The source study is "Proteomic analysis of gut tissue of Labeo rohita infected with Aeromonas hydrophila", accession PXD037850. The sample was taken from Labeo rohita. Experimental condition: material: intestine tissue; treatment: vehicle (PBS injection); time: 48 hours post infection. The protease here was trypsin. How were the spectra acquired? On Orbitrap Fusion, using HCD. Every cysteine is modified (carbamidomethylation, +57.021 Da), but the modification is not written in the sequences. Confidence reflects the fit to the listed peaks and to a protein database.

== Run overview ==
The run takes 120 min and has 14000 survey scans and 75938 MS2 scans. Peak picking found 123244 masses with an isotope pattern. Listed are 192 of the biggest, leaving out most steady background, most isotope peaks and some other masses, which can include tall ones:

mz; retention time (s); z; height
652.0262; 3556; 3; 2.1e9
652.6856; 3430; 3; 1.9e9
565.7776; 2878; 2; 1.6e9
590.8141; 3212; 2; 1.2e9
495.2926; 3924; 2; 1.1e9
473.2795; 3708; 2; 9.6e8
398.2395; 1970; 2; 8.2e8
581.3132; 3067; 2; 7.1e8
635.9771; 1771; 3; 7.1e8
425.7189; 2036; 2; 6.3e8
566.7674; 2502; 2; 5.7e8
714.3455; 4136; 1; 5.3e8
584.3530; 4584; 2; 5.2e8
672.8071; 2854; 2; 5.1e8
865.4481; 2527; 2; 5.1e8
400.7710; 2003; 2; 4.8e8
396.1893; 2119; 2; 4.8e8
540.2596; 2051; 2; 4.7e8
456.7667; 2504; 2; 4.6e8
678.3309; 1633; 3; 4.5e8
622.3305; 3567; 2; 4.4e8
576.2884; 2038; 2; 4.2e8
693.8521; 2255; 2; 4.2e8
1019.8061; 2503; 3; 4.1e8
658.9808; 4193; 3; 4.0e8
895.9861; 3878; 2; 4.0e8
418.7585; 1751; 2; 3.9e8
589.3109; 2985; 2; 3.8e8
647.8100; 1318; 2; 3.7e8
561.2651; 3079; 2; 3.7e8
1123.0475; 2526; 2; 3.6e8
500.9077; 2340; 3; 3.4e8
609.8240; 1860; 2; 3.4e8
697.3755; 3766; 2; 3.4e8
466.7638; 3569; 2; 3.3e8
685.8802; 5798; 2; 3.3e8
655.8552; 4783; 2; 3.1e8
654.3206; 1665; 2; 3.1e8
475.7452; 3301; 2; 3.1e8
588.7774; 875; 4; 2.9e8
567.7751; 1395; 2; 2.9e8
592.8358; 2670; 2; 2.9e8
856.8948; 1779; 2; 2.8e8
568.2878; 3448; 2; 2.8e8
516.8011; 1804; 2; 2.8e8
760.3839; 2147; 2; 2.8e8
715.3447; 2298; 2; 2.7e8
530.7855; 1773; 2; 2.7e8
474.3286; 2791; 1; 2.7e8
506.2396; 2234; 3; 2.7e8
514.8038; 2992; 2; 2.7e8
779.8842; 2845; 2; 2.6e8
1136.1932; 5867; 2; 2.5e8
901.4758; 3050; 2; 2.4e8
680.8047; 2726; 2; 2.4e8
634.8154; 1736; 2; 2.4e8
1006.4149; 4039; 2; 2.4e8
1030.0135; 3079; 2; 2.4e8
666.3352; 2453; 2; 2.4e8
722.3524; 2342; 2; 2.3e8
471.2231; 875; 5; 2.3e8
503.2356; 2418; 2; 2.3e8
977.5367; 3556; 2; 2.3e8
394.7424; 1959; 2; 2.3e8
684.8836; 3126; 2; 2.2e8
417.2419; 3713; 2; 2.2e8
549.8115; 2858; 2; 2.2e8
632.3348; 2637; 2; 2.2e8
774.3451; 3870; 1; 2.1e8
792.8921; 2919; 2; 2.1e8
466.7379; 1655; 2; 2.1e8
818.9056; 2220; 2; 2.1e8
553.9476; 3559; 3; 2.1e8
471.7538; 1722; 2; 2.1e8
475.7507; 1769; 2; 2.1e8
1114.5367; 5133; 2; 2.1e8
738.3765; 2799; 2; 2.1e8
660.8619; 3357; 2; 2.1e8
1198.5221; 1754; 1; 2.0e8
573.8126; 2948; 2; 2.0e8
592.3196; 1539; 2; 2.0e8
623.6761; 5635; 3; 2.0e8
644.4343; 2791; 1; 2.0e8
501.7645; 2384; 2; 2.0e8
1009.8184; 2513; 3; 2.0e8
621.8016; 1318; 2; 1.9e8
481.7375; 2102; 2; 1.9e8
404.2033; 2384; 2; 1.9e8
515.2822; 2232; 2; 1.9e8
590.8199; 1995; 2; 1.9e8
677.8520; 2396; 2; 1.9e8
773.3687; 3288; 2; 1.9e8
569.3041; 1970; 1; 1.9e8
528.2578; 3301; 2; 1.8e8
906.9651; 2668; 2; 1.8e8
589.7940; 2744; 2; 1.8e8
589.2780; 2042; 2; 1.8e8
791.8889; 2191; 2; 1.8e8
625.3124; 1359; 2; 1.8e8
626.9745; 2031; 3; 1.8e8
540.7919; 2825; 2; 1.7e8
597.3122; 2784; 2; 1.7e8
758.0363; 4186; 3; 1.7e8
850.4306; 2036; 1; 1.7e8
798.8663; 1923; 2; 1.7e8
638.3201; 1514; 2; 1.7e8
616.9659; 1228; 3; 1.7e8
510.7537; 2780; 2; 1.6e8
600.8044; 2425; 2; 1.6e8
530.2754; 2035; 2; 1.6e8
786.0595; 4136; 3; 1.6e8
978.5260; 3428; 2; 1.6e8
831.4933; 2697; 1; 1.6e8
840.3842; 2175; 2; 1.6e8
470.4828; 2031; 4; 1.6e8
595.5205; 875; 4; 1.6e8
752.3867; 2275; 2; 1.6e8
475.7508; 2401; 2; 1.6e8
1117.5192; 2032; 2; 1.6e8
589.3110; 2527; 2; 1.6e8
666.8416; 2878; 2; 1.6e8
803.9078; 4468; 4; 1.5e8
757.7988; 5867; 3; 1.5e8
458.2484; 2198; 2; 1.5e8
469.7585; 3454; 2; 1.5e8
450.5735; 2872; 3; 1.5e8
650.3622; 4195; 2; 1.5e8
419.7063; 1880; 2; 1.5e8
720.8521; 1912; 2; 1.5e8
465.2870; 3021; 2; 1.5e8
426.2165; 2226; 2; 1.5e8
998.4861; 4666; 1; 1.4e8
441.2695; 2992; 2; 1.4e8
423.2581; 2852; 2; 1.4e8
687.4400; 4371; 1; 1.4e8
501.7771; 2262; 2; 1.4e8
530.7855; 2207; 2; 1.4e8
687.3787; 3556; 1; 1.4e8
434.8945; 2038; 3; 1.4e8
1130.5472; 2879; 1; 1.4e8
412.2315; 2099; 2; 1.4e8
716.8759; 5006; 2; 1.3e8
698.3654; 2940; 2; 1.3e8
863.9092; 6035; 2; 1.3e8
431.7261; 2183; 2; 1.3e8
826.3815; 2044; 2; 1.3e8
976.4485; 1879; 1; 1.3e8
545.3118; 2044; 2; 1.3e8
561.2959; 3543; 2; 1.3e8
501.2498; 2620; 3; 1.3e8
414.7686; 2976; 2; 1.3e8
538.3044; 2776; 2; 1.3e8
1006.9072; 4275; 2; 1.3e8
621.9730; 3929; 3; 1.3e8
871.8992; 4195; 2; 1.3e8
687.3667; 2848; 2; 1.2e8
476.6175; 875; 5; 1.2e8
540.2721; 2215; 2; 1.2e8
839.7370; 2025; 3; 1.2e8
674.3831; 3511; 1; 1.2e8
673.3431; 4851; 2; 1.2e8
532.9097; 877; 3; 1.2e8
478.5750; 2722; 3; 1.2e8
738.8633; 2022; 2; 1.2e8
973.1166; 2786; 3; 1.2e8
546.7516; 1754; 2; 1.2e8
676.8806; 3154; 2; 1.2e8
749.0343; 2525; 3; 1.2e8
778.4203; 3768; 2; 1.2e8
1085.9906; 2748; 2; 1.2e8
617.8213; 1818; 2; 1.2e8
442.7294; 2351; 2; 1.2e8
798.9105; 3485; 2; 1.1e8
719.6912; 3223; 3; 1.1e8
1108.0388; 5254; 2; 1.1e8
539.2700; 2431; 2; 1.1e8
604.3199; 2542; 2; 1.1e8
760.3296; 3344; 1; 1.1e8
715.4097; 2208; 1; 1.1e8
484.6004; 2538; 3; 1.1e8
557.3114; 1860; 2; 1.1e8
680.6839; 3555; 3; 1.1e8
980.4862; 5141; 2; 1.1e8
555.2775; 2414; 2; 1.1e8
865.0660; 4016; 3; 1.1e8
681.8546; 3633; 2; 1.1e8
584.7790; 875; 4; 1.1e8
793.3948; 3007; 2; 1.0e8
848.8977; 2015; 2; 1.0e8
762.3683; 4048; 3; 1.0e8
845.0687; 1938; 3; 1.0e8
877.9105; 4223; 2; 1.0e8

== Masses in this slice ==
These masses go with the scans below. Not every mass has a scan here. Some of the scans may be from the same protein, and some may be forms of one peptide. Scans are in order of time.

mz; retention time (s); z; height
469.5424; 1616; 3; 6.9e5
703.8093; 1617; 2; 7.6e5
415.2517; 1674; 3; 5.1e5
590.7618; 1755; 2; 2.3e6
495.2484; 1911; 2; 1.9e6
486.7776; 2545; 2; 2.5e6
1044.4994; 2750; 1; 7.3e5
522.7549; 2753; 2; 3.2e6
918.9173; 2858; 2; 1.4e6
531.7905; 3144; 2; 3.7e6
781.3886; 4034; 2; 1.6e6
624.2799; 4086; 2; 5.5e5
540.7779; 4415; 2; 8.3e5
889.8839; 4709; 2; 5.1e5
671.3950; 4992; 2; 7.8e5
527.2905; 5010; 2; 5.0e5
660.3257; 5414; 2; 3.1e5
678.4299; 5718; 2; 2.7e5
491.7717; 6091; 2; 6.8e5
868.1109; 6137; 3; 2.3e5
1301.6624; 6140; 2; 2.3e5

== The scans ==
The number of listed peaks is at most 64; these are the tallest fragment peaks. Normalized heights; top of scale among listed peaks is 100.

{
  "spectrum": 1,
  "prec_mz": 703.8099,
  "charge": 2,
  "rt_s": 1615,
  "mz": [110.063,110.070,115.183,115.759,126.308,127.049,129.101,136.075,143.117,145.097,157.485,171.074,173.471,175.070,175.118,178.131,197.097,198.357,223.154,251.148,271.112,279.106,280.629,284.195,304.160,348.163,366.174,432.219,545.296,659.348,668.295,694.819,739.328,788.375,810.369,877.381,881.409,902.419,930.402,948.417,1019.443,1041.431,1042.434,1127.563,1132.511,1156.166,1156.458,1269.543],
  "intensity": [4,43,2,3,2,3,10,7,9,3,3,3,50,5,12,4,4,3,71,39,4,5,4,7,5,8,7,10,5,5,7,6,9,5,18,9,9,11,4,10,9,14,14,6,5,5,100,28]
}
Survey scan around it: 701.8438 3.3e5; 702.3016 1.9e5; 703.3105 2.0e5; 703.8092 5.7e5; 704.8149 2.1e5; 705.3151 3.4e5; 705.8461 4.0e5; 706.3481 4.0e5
Rank 1: HIDCAAAYSNER (almost certain, 99%)
Labelled peaks: 110.070 (immonium H), 136.075 (immonium Y), 175.118 (y(1)), 223.154 (a(2)), 251.148 (b(2)), 304.160 (y(2)), 348.163 (b(3)-18), 366.174 (b(3)), 668.295 (y(5)), 810.369 (y(7)), 881.409 (y(8)), 1041.431 (y(9)), 1042.434 (y(9)+i), 1156.458 (y(10)), 1269.543 (y(11))

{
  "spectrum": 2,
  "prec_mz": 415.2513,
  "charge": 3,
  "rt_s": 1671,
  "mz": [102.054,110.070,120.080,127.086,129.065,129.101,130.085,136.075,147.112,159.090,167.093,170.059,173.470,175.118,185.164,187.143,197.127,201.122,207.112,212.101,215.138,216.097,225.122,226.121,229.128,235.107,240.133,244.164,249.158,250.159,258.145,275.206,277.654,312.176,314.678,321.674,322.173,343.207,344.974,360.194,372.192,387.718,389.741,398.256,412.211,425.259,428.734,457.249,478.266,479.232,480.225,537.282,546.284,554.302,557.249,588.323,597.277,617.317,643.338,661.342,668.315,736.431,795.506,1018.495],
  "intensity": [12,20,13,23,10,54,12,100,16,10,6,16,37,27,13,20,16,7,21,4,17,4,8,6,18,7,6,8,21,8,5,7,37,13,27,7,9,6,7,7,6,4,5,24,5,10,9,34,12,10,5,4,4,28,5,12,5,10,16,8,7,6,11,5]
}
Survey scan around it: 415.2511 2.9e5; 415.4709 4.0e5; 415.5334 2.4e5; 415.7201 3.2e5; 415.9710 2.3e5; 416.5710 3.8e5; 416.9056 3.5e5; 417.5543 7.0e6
Rank 1: unassigned

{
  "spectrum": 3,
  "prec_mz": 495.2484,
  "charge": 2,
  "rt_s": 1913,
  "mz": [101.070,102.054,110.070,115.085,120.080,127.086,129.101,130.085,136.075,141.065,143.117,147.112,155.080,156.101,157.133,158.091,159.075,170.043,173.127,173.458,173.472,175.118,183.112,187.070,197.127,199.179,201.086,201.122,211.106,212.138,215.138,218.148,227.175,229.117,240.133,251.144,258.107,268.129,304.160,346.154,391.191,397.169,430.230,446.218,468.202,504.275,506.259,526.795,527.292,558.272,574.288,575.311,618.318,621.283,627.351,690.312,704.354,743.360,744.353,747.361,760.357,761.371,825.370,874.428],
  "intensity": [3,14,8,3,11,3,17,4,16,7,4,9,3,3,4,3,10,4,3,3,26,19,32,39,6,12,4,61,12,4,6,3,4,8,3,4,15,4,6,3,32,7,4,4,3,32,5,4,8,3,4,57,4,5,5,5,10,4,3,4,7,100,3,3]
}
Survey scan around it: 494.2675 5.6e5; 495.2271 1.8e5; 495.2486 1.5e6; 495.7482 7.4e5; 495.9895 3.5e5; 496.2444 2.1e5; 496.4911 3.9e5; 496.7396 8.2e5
Rank 1: EVGEALSER (almost certain, 99%)
Labelled peaks: 102.054 (a(1)), 158.091 (y(1)-17), 159.075 (internal GE-28), 175.118 (y(1)), 187.070 (internal GE), 201.086 (internal EA), 201.122 (a(2)), 211.106 (b(2)-18), 229.117 (b(2)), 258.107 (internal GEA), 268.129 (b(3)-18), 304.160 (y(2)), 391.191 (y(3)), 397.169 (b(4)-18), 468.202 (b(5)-18), 504.275 (y(4)), 575.311 (y(5)), 704.354 (y(6)), 743.360 (y(7)-18), 744.353 (y(7)-17), 761.371 (y(7))

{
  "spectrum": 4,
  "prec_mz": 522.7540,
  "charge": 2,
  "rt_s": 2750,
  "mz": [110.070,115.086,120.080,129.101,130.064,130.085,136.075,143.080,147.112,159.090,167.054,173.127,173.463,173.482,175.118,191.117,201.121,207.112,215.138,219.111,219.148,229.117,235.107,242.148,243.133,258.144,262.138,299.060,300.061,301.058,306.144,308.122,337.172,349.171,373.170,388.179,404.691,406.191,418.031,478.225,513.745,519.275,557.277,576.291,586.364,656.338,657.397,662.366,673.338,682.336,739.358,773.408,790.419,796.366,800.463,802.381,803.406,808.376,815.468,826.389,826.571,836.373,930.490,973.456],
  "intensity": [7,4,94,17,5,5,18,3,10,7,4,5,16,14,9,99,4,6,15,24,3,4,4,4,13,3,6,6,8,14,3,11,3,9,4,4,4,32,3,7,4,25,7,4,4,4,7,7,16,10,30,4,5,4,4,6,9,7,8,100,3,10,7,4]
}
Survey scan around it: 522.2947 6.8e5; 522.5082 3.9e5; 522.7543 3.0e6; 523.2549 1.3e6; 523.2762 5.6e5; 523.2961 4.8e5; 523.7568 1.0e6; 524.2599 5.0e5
Rank 1: AFSGYLGSDK (almost certain, 99%)
Labelled peaks: 120.080 (immonium F), 129.101 (y(1)-18), 130.085 (y(1)-17), 136.075 (immonium Y), 147.112 (y(1)), 191.117 (a(2)), 207.112 (internal FS-28), 219.111 (b(2)), 235.107 (internal FS), 258.144 (internal LGS), 262.138 (y(2)), 306.144 (b(3)), 308.122 (internal SGY), 349.171 (y(3)), 373.170 (internal LGSD), 388.179 (y(4)-18), 404.691 (y(8)-18^2), 406.191 (y(4)), 478.225 (y(9)-18^2), 513.745 (p-18^2), 519.275 (y(5)), 682.336 (y(6)), 739.358 (y(7)), 808.376 (y(8)-18), 826.389 (y(8)), 973.456 (y(9))

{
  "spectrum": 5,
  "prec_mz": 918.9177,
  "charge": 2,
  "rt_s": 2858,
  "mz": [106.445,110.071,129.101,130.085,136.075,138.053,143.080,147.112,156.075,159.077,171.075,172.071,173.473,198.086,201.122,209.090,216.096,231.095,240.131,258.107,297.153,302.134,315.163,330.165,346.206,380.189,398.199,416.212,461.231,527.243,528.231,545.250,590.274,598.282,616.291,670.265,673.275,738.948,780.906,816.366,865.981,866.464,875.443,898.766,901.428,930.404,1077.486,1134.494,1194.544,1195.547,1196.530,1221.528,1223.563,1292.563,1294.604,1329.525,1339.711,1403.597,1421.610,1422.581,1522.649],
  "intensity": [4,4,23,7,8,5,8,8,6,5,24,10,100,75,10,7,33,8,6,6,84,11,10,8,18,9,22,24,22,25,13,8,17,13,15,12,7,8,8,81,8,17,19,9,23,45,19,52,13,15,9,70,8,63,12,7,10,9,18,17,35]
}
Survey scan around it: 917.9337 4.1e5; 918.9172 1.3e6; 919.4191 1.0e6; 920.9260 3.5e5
Rank 1: ISQSEDEESIVGEGETK (about even, 60%)
Labelled peaks: 129.101 (y(1)-18), 130.085 (y(1)-17), 147.112 (y(1)), 201.122 (b(2)), 398.199 (b(4)-18), 416.212 (b(4)), 527.243 (b(5)-18), 528.231 (b(5)-17), 545.250 (b(5)), 1292.563 (y(12)), 1403.597 (b(13)), 1421.610 (y(13))

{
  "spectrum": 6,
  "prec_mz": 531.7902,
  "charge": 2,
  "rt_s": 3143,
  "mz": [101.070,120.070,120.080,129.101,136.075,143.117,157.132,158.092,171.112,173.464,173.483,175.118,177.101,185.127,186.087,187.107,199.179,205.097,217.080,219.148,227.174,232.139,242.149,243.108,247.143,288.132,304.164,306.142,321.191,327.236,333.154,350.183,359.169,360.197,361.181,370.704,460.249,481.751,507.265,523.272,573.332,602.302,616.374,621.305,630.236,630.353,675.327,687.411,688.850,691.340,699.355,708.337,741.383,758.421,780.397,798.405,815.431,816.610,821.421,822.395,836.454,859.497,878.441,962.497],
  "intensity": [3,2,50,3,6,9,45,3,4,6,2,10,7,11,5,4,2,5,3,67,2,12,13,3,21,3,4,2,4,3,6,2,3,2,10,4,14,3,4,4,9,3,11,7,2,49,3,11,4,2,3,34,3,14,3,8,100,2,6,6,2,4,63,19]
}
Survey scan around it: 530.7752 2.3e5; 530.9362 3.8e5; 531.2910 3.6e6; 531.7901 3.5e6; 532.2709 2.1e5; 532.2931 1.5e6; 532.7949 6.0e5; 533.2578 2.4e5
Rank 1: AIGLSNFNAR (highly likely, 95%)
Labelled peaks: 120.080 (immonium F), 157.132 (a(2)), 158.092 (y(1)-17), 175.118 (y(1)), 185.127 (b(2)), 242.149 (b(3)), 333.154 (internal FNA), 360.197 (y(3)), 507.265 (y(4)), 523.272 (p-17^2), 621.305 (y(5)), 708.337 (y(6)), 821.421 (y(7)), 878.441 (y(8))
Likely also present: VFGQGLVEGR [z=2] - 232.139 (y(2)), 247.143 (b(2)), 304.164 (b(3)), 361.181 (y(3)), 460.249 (y(4)), 573.332 (y(5)), 630.353 (y(6)), 815.431 (y(8)), 962.497 (y(9))

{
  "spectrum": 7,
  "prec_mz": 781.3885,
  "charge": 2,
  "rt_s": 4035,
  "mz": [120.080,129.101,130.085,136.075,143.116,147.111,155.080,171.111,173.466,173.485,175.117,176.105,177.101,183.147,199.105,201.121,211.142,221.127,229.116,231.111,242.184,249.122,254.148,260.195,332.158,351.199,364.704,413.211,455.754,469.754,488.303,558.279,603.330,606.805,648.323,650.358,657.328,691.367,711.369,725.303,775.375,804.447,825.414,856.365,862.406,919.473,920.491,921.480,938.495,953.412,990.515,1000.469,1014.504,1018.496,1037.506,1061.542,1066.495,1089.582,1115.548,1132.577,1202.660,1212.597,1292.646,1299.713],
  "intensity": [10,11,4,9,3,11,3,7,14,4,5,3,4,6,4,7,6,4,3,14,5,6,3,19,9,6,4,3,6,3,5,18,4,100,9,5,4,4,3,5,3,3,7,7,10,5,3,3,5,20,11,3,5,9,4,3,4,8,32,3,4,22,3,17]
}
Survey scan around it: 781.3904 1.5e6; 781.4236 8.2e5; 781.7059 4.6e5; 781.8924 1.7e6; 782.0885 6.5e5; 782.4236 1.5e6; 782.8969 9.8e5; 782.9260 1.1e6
Rank 1: FTTPPGVSGDDLDLK (almost certain, 99%)
Labelled peaks: 120.080 (immonium F), 129.101 (y(1)-18), 130.085 (y(1)-17), 147.111 (y(1)), 155.080 (internal PG), 171.111 (internal TP-28), 199.105 (internal TP), 201.121 (internal DL-28), 221.127 (a(2)), 229.116 (internal DL), 231.111 (b(2)-18), 242.184 (y(2)-18), 249.122 (b(2)), 254.148 (internal PGV), 260.195 (y(2)), 332.158 (b(3)-18), 351.199 (internal PPGV), 488.303 (y(4)), 558.279 (y(11)^2), 603.330 (y(5)), 606.805 (y(12)^2), 648.323 (y(13)-18^2), 657.328 (y(13)^2), 775.375 (y(7)), 862.406 (y(8)), 1018.496 (y(10)), 1115.548 (y(11)), 1212.597 (y(12))

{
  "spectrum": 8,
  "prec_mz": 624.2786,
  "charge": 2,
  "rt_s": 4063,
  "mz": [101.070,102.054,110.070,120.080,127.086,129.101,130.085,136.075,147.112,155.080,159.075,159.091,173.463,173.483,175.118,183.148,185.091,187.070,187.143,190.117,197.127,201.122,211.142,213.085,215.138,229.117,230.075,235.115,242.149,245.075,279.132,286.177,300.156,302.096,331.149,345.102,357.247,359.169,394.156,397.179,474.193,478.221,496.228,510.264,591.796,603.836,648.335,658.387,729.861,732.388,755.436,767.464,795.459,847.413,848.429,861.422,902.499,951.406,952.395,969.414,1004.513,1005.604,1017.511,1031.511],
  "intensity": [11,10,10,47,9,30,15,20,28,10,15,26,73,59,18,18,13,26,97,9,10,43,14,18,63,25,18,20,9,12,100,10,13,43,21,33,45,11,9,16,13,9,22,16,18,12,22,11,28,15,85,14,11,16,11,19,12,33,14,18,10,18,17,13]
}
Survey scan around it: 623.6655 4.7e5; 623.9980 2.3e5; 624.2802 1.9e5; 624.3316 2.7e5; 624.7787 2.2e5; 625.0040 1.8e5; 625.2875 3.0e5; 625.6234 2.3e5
Rank 1: HPNFPFNDPY (more likely than not, 70%)
Labelled peaks: 110.070 (immonium H), 120.080 (immonium F), 136.075 (immonium Y), 235.115 (b(2)), 279.132 (y(2)), 331.149 (b(3)-18), 359.169 (internal PNF), 394.156 (y(3)), 474.193 (internal PFND), 478.221 (b(4)-18), 496.228 (b(4)), 951.406 (b(8)-18), 952.395 (b(8)-17), 969.414 (b(8))

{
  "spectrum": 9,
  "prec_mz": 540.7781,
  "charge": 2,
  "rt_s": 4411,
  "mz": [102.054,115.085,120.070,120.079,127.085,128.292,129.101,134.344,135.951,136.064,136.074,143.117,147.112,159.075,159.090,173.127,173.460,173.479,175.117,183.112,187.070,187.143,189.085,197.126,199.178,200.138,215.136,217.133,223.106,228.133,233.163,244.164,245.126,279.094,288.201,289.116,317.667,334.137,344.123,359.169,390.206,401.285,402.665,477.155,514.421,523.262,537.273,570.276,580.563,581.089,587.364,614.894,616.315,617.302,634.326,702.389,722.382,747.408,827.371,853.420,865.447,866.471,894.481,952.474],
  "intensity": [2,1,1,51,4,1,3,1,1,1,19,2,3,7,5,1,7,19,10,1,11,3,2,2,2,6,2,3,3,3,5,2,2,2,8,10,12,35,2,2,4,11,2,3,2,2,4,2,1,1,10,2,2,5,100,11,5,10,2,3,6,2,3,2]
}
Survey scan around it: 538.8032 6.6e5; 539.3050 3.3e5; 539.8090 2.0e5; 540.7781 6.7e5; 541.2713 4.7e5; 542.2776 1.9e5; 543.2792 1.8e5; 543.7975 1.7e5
Rank 1: DAFIPFSAGR (highly likely, 85%) or DAFLPFSAGR (less likely, 15%)
Labelled peaks under the best match: 120.079 (immonium F), 159.075 (a(2)), 175.117 (y(1)), 187.070 (b(2)), 217.133 (internal PF-28), 245.126 (internal PF), 317.667 (y(6)^2), 334.137 (b(3)), 390.206 (y(4)), 537.273 (y(5)), 616.315 (y(6)-18), 617.302 (y(6)-17), 634.326 (y(6)), 747.408 (y(7)), 894.481 (y(8))
Likely also present: ESYDWLIR [z=2] - 288.201 (y(2)), 401.285 (y(3)), 587.364 (y(4)), 702.389 (y(5)), 865.447 (y(6)), 952.474 (y(7))

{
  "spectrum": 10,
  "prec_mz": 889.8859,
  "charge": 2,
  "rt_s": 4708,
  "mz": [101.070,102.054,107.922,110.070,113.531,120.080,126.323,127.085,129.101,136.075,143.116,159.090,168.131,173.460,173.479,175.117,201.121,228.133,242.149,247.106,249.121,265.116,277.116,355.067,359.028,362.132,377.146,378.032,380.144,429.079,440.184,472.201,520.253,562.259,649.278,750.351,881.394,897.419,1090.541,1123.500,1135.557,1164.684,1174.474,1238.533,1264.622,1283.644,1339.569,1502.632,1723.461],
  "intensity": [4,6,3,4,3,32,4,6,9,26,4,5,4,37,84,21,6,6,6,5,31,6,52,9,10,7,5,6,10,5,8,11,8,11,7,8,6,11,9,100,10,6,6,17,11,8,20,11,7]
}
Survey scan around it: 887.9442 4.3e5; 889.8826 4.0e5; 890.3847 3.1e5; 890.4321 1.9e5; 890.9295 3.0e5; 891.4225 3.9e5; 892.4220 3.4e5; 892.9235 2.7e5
Rank 1: FEYTDPEFTEMVDR (almost certain, 99%)
Labelled peaks: 102.054 (immonium E), 120.080 (immonium F), 136.075 (immonium Y), 175.117 (y(1)), 247.106 (internal YT-18), 249.121 (a(2)), 265.116 (internal YT), 277.116 (b(2)), 362.132 (internal YTD-18), 380.144 (internal YTD), 440.184 (b(3)), 520.253 (y(4)), 562.259 (y(9)^2), 750.351 (y(6)), 897.419 (y(7)), 1123.500 (y(9)), 1238.533 (y(10)), 1339.569 (y(11)), 1502.632 (y(12))

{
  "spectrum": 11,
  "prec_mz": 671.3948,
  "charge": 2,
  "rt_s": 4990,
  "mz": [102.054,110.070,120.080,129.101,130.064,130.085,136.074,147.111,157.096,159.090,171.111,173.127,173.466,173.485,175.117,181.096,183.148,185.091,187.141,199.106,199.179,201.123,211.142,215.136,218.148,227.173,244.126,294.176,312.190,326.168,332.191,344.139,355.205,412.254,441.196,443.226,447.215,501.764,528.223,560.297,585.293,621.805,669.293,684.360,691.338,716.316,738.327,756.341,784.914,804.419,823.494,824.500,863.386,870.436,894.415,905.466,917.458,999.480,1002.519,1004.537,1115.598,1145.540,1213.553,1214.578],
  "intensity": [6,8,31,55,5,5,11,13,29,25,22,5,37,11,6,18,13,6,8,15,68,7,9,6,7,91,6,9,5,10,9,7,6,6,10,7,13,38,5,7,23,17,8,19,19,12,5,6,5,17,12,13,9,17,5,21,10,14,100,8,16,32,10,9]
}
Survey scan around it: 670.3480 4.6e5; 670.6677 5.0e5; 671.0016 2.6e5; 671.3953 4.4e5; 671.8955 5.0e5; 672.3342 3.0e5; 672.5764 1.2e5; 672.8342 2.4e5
Rank 1: LIIPTIMIDGQK (almost certain, 99%)
Labelled peaks: 129.101 (y(1)-18), 130.085 (y(1)-17), 147.111 (y(1)), 199.179 (a(2)), 227.173 (b(2)), 294.176 (internal IPT-18), 312.190 (internal IPT), 332.191 (y(3)), 443.226 (internal PTIM), 447.215 (y(4)), 501.764 (y(9)^2), 560.297 (y(5)), 691.338 (y(6)), 804.419 (y(7)), 905.466 (y(8)), 1002.519 (y(9)), 1115.598 (y(10))

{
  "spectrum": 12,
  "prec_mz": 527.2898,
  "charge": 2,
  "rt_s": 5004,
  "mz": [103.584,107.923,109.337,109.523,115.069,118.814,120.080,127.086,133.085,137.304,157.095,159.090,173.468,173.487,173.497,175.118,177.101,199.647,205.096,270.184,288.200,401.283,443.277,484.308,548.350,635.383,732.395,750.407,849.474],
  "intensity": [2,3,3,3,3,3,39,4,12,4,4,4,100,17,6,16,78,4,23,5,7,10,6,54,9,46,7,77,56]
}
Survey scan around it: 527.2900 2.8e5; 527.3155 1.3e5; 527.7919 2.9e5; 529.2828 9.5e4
Rank 1: GFVDSFLIR (almost certain, 99%)
Labelled peaks: 120.080 (immonium F), 175.118 (y(1)), 177.101 (a(2)), 205.096 (b(2)), 288.200 (y(2)), 401.283 (y(3)), 548.350 (y(4)), 635.383 (y(5)), 732.395 (y(6)-18), 750.407 (y(6)), 849.474 (y(7))

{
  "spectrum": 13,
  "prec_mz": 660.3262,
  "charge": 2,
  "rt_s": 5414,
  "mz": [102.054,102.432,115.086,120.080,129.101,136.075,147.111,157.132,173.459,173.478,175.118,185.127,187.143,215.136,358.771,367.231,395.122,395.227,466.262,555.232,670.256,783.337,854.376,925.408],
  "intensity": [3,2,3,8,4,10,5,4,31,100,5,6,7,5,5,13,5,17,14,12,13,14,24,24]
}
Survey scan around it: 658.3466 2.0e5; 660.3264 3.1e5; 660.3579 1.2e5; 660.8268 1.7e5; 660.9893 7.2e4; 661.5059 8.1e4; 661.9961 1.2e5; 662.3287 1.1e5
Rank 1: [-17.0265]-QAVLAALDCGYR (almost certain, 99%)
Labelled peaks: 136.075 (immonium Y), 175.118 (y(1)), 367.231 (a(4)), 395.227 (b(4)), 466.262 (b(5)), 555.232 (y(4)), 670.256 (y(5)), 783.337 (y(6)), 854.376 (y(7)), 925.408 (y(8))

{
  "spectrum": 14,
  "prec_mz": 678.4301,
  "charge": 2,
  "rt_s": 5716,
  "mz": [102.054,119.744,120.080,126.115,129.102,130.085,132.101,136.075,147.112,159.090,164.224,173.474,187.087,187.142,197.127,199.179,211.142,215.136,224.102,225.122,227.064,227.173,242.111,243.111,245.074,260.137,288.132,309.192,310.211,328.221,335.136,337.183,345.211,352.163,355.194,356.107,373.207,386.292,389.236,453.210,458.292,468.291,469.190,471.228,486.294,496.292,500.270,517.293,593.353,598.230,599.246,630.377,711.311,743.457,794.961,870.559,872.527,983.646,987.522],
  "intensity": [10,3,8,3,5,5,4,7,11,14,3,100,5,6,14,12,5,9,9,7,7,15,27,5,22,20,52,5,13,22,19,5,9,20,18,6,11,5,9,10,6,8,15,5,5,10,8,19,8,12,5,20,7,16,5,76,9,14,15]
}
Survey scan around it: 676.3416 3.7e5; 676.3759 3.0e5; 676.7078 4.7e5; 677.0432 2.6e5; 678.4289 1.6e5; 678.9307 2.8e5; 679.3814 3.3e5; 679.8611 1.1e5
Rank 1: GTTIIPLLTSVLK (more likely than not, 70%)
Labelled peaks: 129.102 (y(1)-18), 130.085 (y(1)-17), 147.112 (y(1)), 242.111 (b(3)-18), 310.211 (internal TII-18), 328.221 (internal TII), 345.211 (a(4)), 355.194 (b(4)-18), 373.207 (b(4)), 468.291 (b(5)-18), 486.294 (b(5)), 870.559 (y(8)), 983.646 (y(9))

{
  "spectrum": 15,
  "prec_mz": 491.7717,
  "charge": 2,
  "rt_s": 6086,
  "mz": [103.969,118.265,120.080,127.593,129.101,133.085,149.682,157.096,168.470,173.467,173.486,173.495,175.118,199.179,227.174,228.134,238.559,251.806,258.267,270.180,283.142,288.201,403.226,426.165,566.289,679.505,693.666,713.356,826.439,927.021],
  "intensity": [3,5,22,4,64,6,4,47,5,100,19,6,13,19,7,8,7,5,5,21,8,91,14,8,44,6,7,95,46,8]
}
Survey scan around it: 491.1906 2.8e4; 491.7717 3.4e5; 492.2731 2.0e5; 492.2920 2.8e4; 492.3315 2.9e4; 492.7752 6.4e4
Rank 1: unassigned

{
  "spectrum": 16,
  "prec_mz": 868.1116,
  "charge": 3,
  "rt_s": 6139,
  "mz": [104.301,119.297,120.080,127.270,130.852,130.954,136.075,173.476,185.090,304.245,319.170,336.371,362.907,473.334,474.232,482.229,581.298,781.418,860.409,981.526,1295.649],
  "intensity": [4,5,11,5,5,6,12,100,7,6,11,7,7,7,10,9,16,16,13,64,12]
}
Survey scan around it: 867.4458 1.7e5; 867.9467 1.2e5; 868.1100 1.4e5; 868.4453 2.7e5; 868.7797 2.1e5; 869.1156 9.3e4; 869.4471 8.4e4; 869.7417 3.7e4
Rank 1: AFDTTQPVNYAVSNIISSIVYGSR (highly likely, 90%)
Labelled peaks: 120.080 (immonium F), 136.075 (immonium Y), 319.170 (y(3)), 474.232 (internal PVNY), 482.229 (y(4)), 581.298 (y(5)), 781.418 (y(7)), 860.409 (b(8)), 981.526 (y(9))

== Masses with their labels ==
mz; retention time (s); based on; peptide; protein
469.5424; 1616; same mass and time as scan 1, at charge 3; HIDCAAAYSNER; alcohol dehydrogenase (NADP(+)) (A0ABQ8MRH3)
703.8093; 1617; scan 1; HIDCAAAYSNER; alcohol dehydrogenase (NADP(+)) (A0ABQ8MRH3)
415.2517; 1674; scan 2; unassigned; -
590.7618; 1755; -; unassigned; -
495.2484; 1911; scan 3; EVGEALSER; alcohol dehydrogenase (NADP(+)) (A0ABQ8MRH3)
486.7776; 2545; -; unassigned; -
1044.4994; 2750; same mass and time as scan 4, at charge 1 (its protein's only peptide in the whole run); AFSGYLGSDK; S-formylglutathione hydrolase (A0A498N9Q6) (rests on one peptide)
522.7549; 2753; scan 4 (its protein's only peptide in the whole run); AFSGYLGSDK; S-formylglutathione hydrolase (A0A498N9Q6) (rests on one peptide)
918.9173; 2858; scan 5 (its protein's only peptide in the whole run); ISQSEDEESIVGEGETK (uncertain); Stannin (A0A498LZA3), if the peptide is right (rests on one peptide)
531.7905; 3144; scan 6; AIGLSNFNAR; alcohol dehydrogenase (NADP(+)) (A0ABQ8MRH3)
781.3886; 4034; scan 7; FTTPPGVSGDDLDLK; Cytochrome P450 2K1-like protein (A0A498MXE9)
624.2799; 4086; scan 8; HPNFPFNDPY (uncertain); alcohol dehydrogenase (NADP(+)) (A0ABQ8MRH3), if the peptide is right
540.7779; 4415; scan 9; DAFIPFSAGR; Cytochrome P450 2K1-like protein (A0A498MXE9)
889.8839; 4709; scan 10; FEYTDPEFTEMVDR; Cytochrome P450 2K1-like protein (A0A498MXE9)
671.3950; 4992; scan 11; LIIPTIMIDGQK; alcohol dehydrogenase (NADP(+)) (A0ABQ8MRH3)
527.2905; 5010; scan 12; GFVDSFLIR; Cytochrome P450 2K1-like protein (A0A498MXE9)
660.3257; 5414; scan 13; [-17.0265]-QAVLAALDCGYR; alcohol dehydrogenase (NADP(+)) (A0ABQ8MRH3)
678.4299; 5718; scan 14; GTTIIPLLTSVLK (uncertain); Cytochrome P450 2K1-like protein (A0A498MXE9), if the peptide is right
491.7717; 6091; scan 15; unassigned; -
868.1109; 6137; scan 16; AFDTTQPVNYAVSNIISSIVYGSR; Cytochrome P450 2K1-like protein (A0A498MXE9)
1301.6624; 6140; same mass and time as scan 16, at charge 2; AFDTTQPVNYAVSNIISSIVYGSR; Cytochrome P450 2K1-like protein (A0A498MXE9)

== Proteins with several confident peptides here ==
- Scans 1, 3, 6, 11 and 13: 5 peptides of alcohol dehydrogenase (NADP(+)) (H4Q32_002723, A0ABQ8MRH3). These scans cover residues 18-50, 145-154 and 274-285 of its 301 residues. Scan 8 may belong here too.
- Scans 7, 9, 10, 12 and 16: 5 peptides of Cytochrome P450 2K1-like protein (ROHU_006305, A0A498MXE9). These scans cover residues 175-212, 273-281, 435-444 and 470-484 of its 504 residues. Scan 14 may belong here too.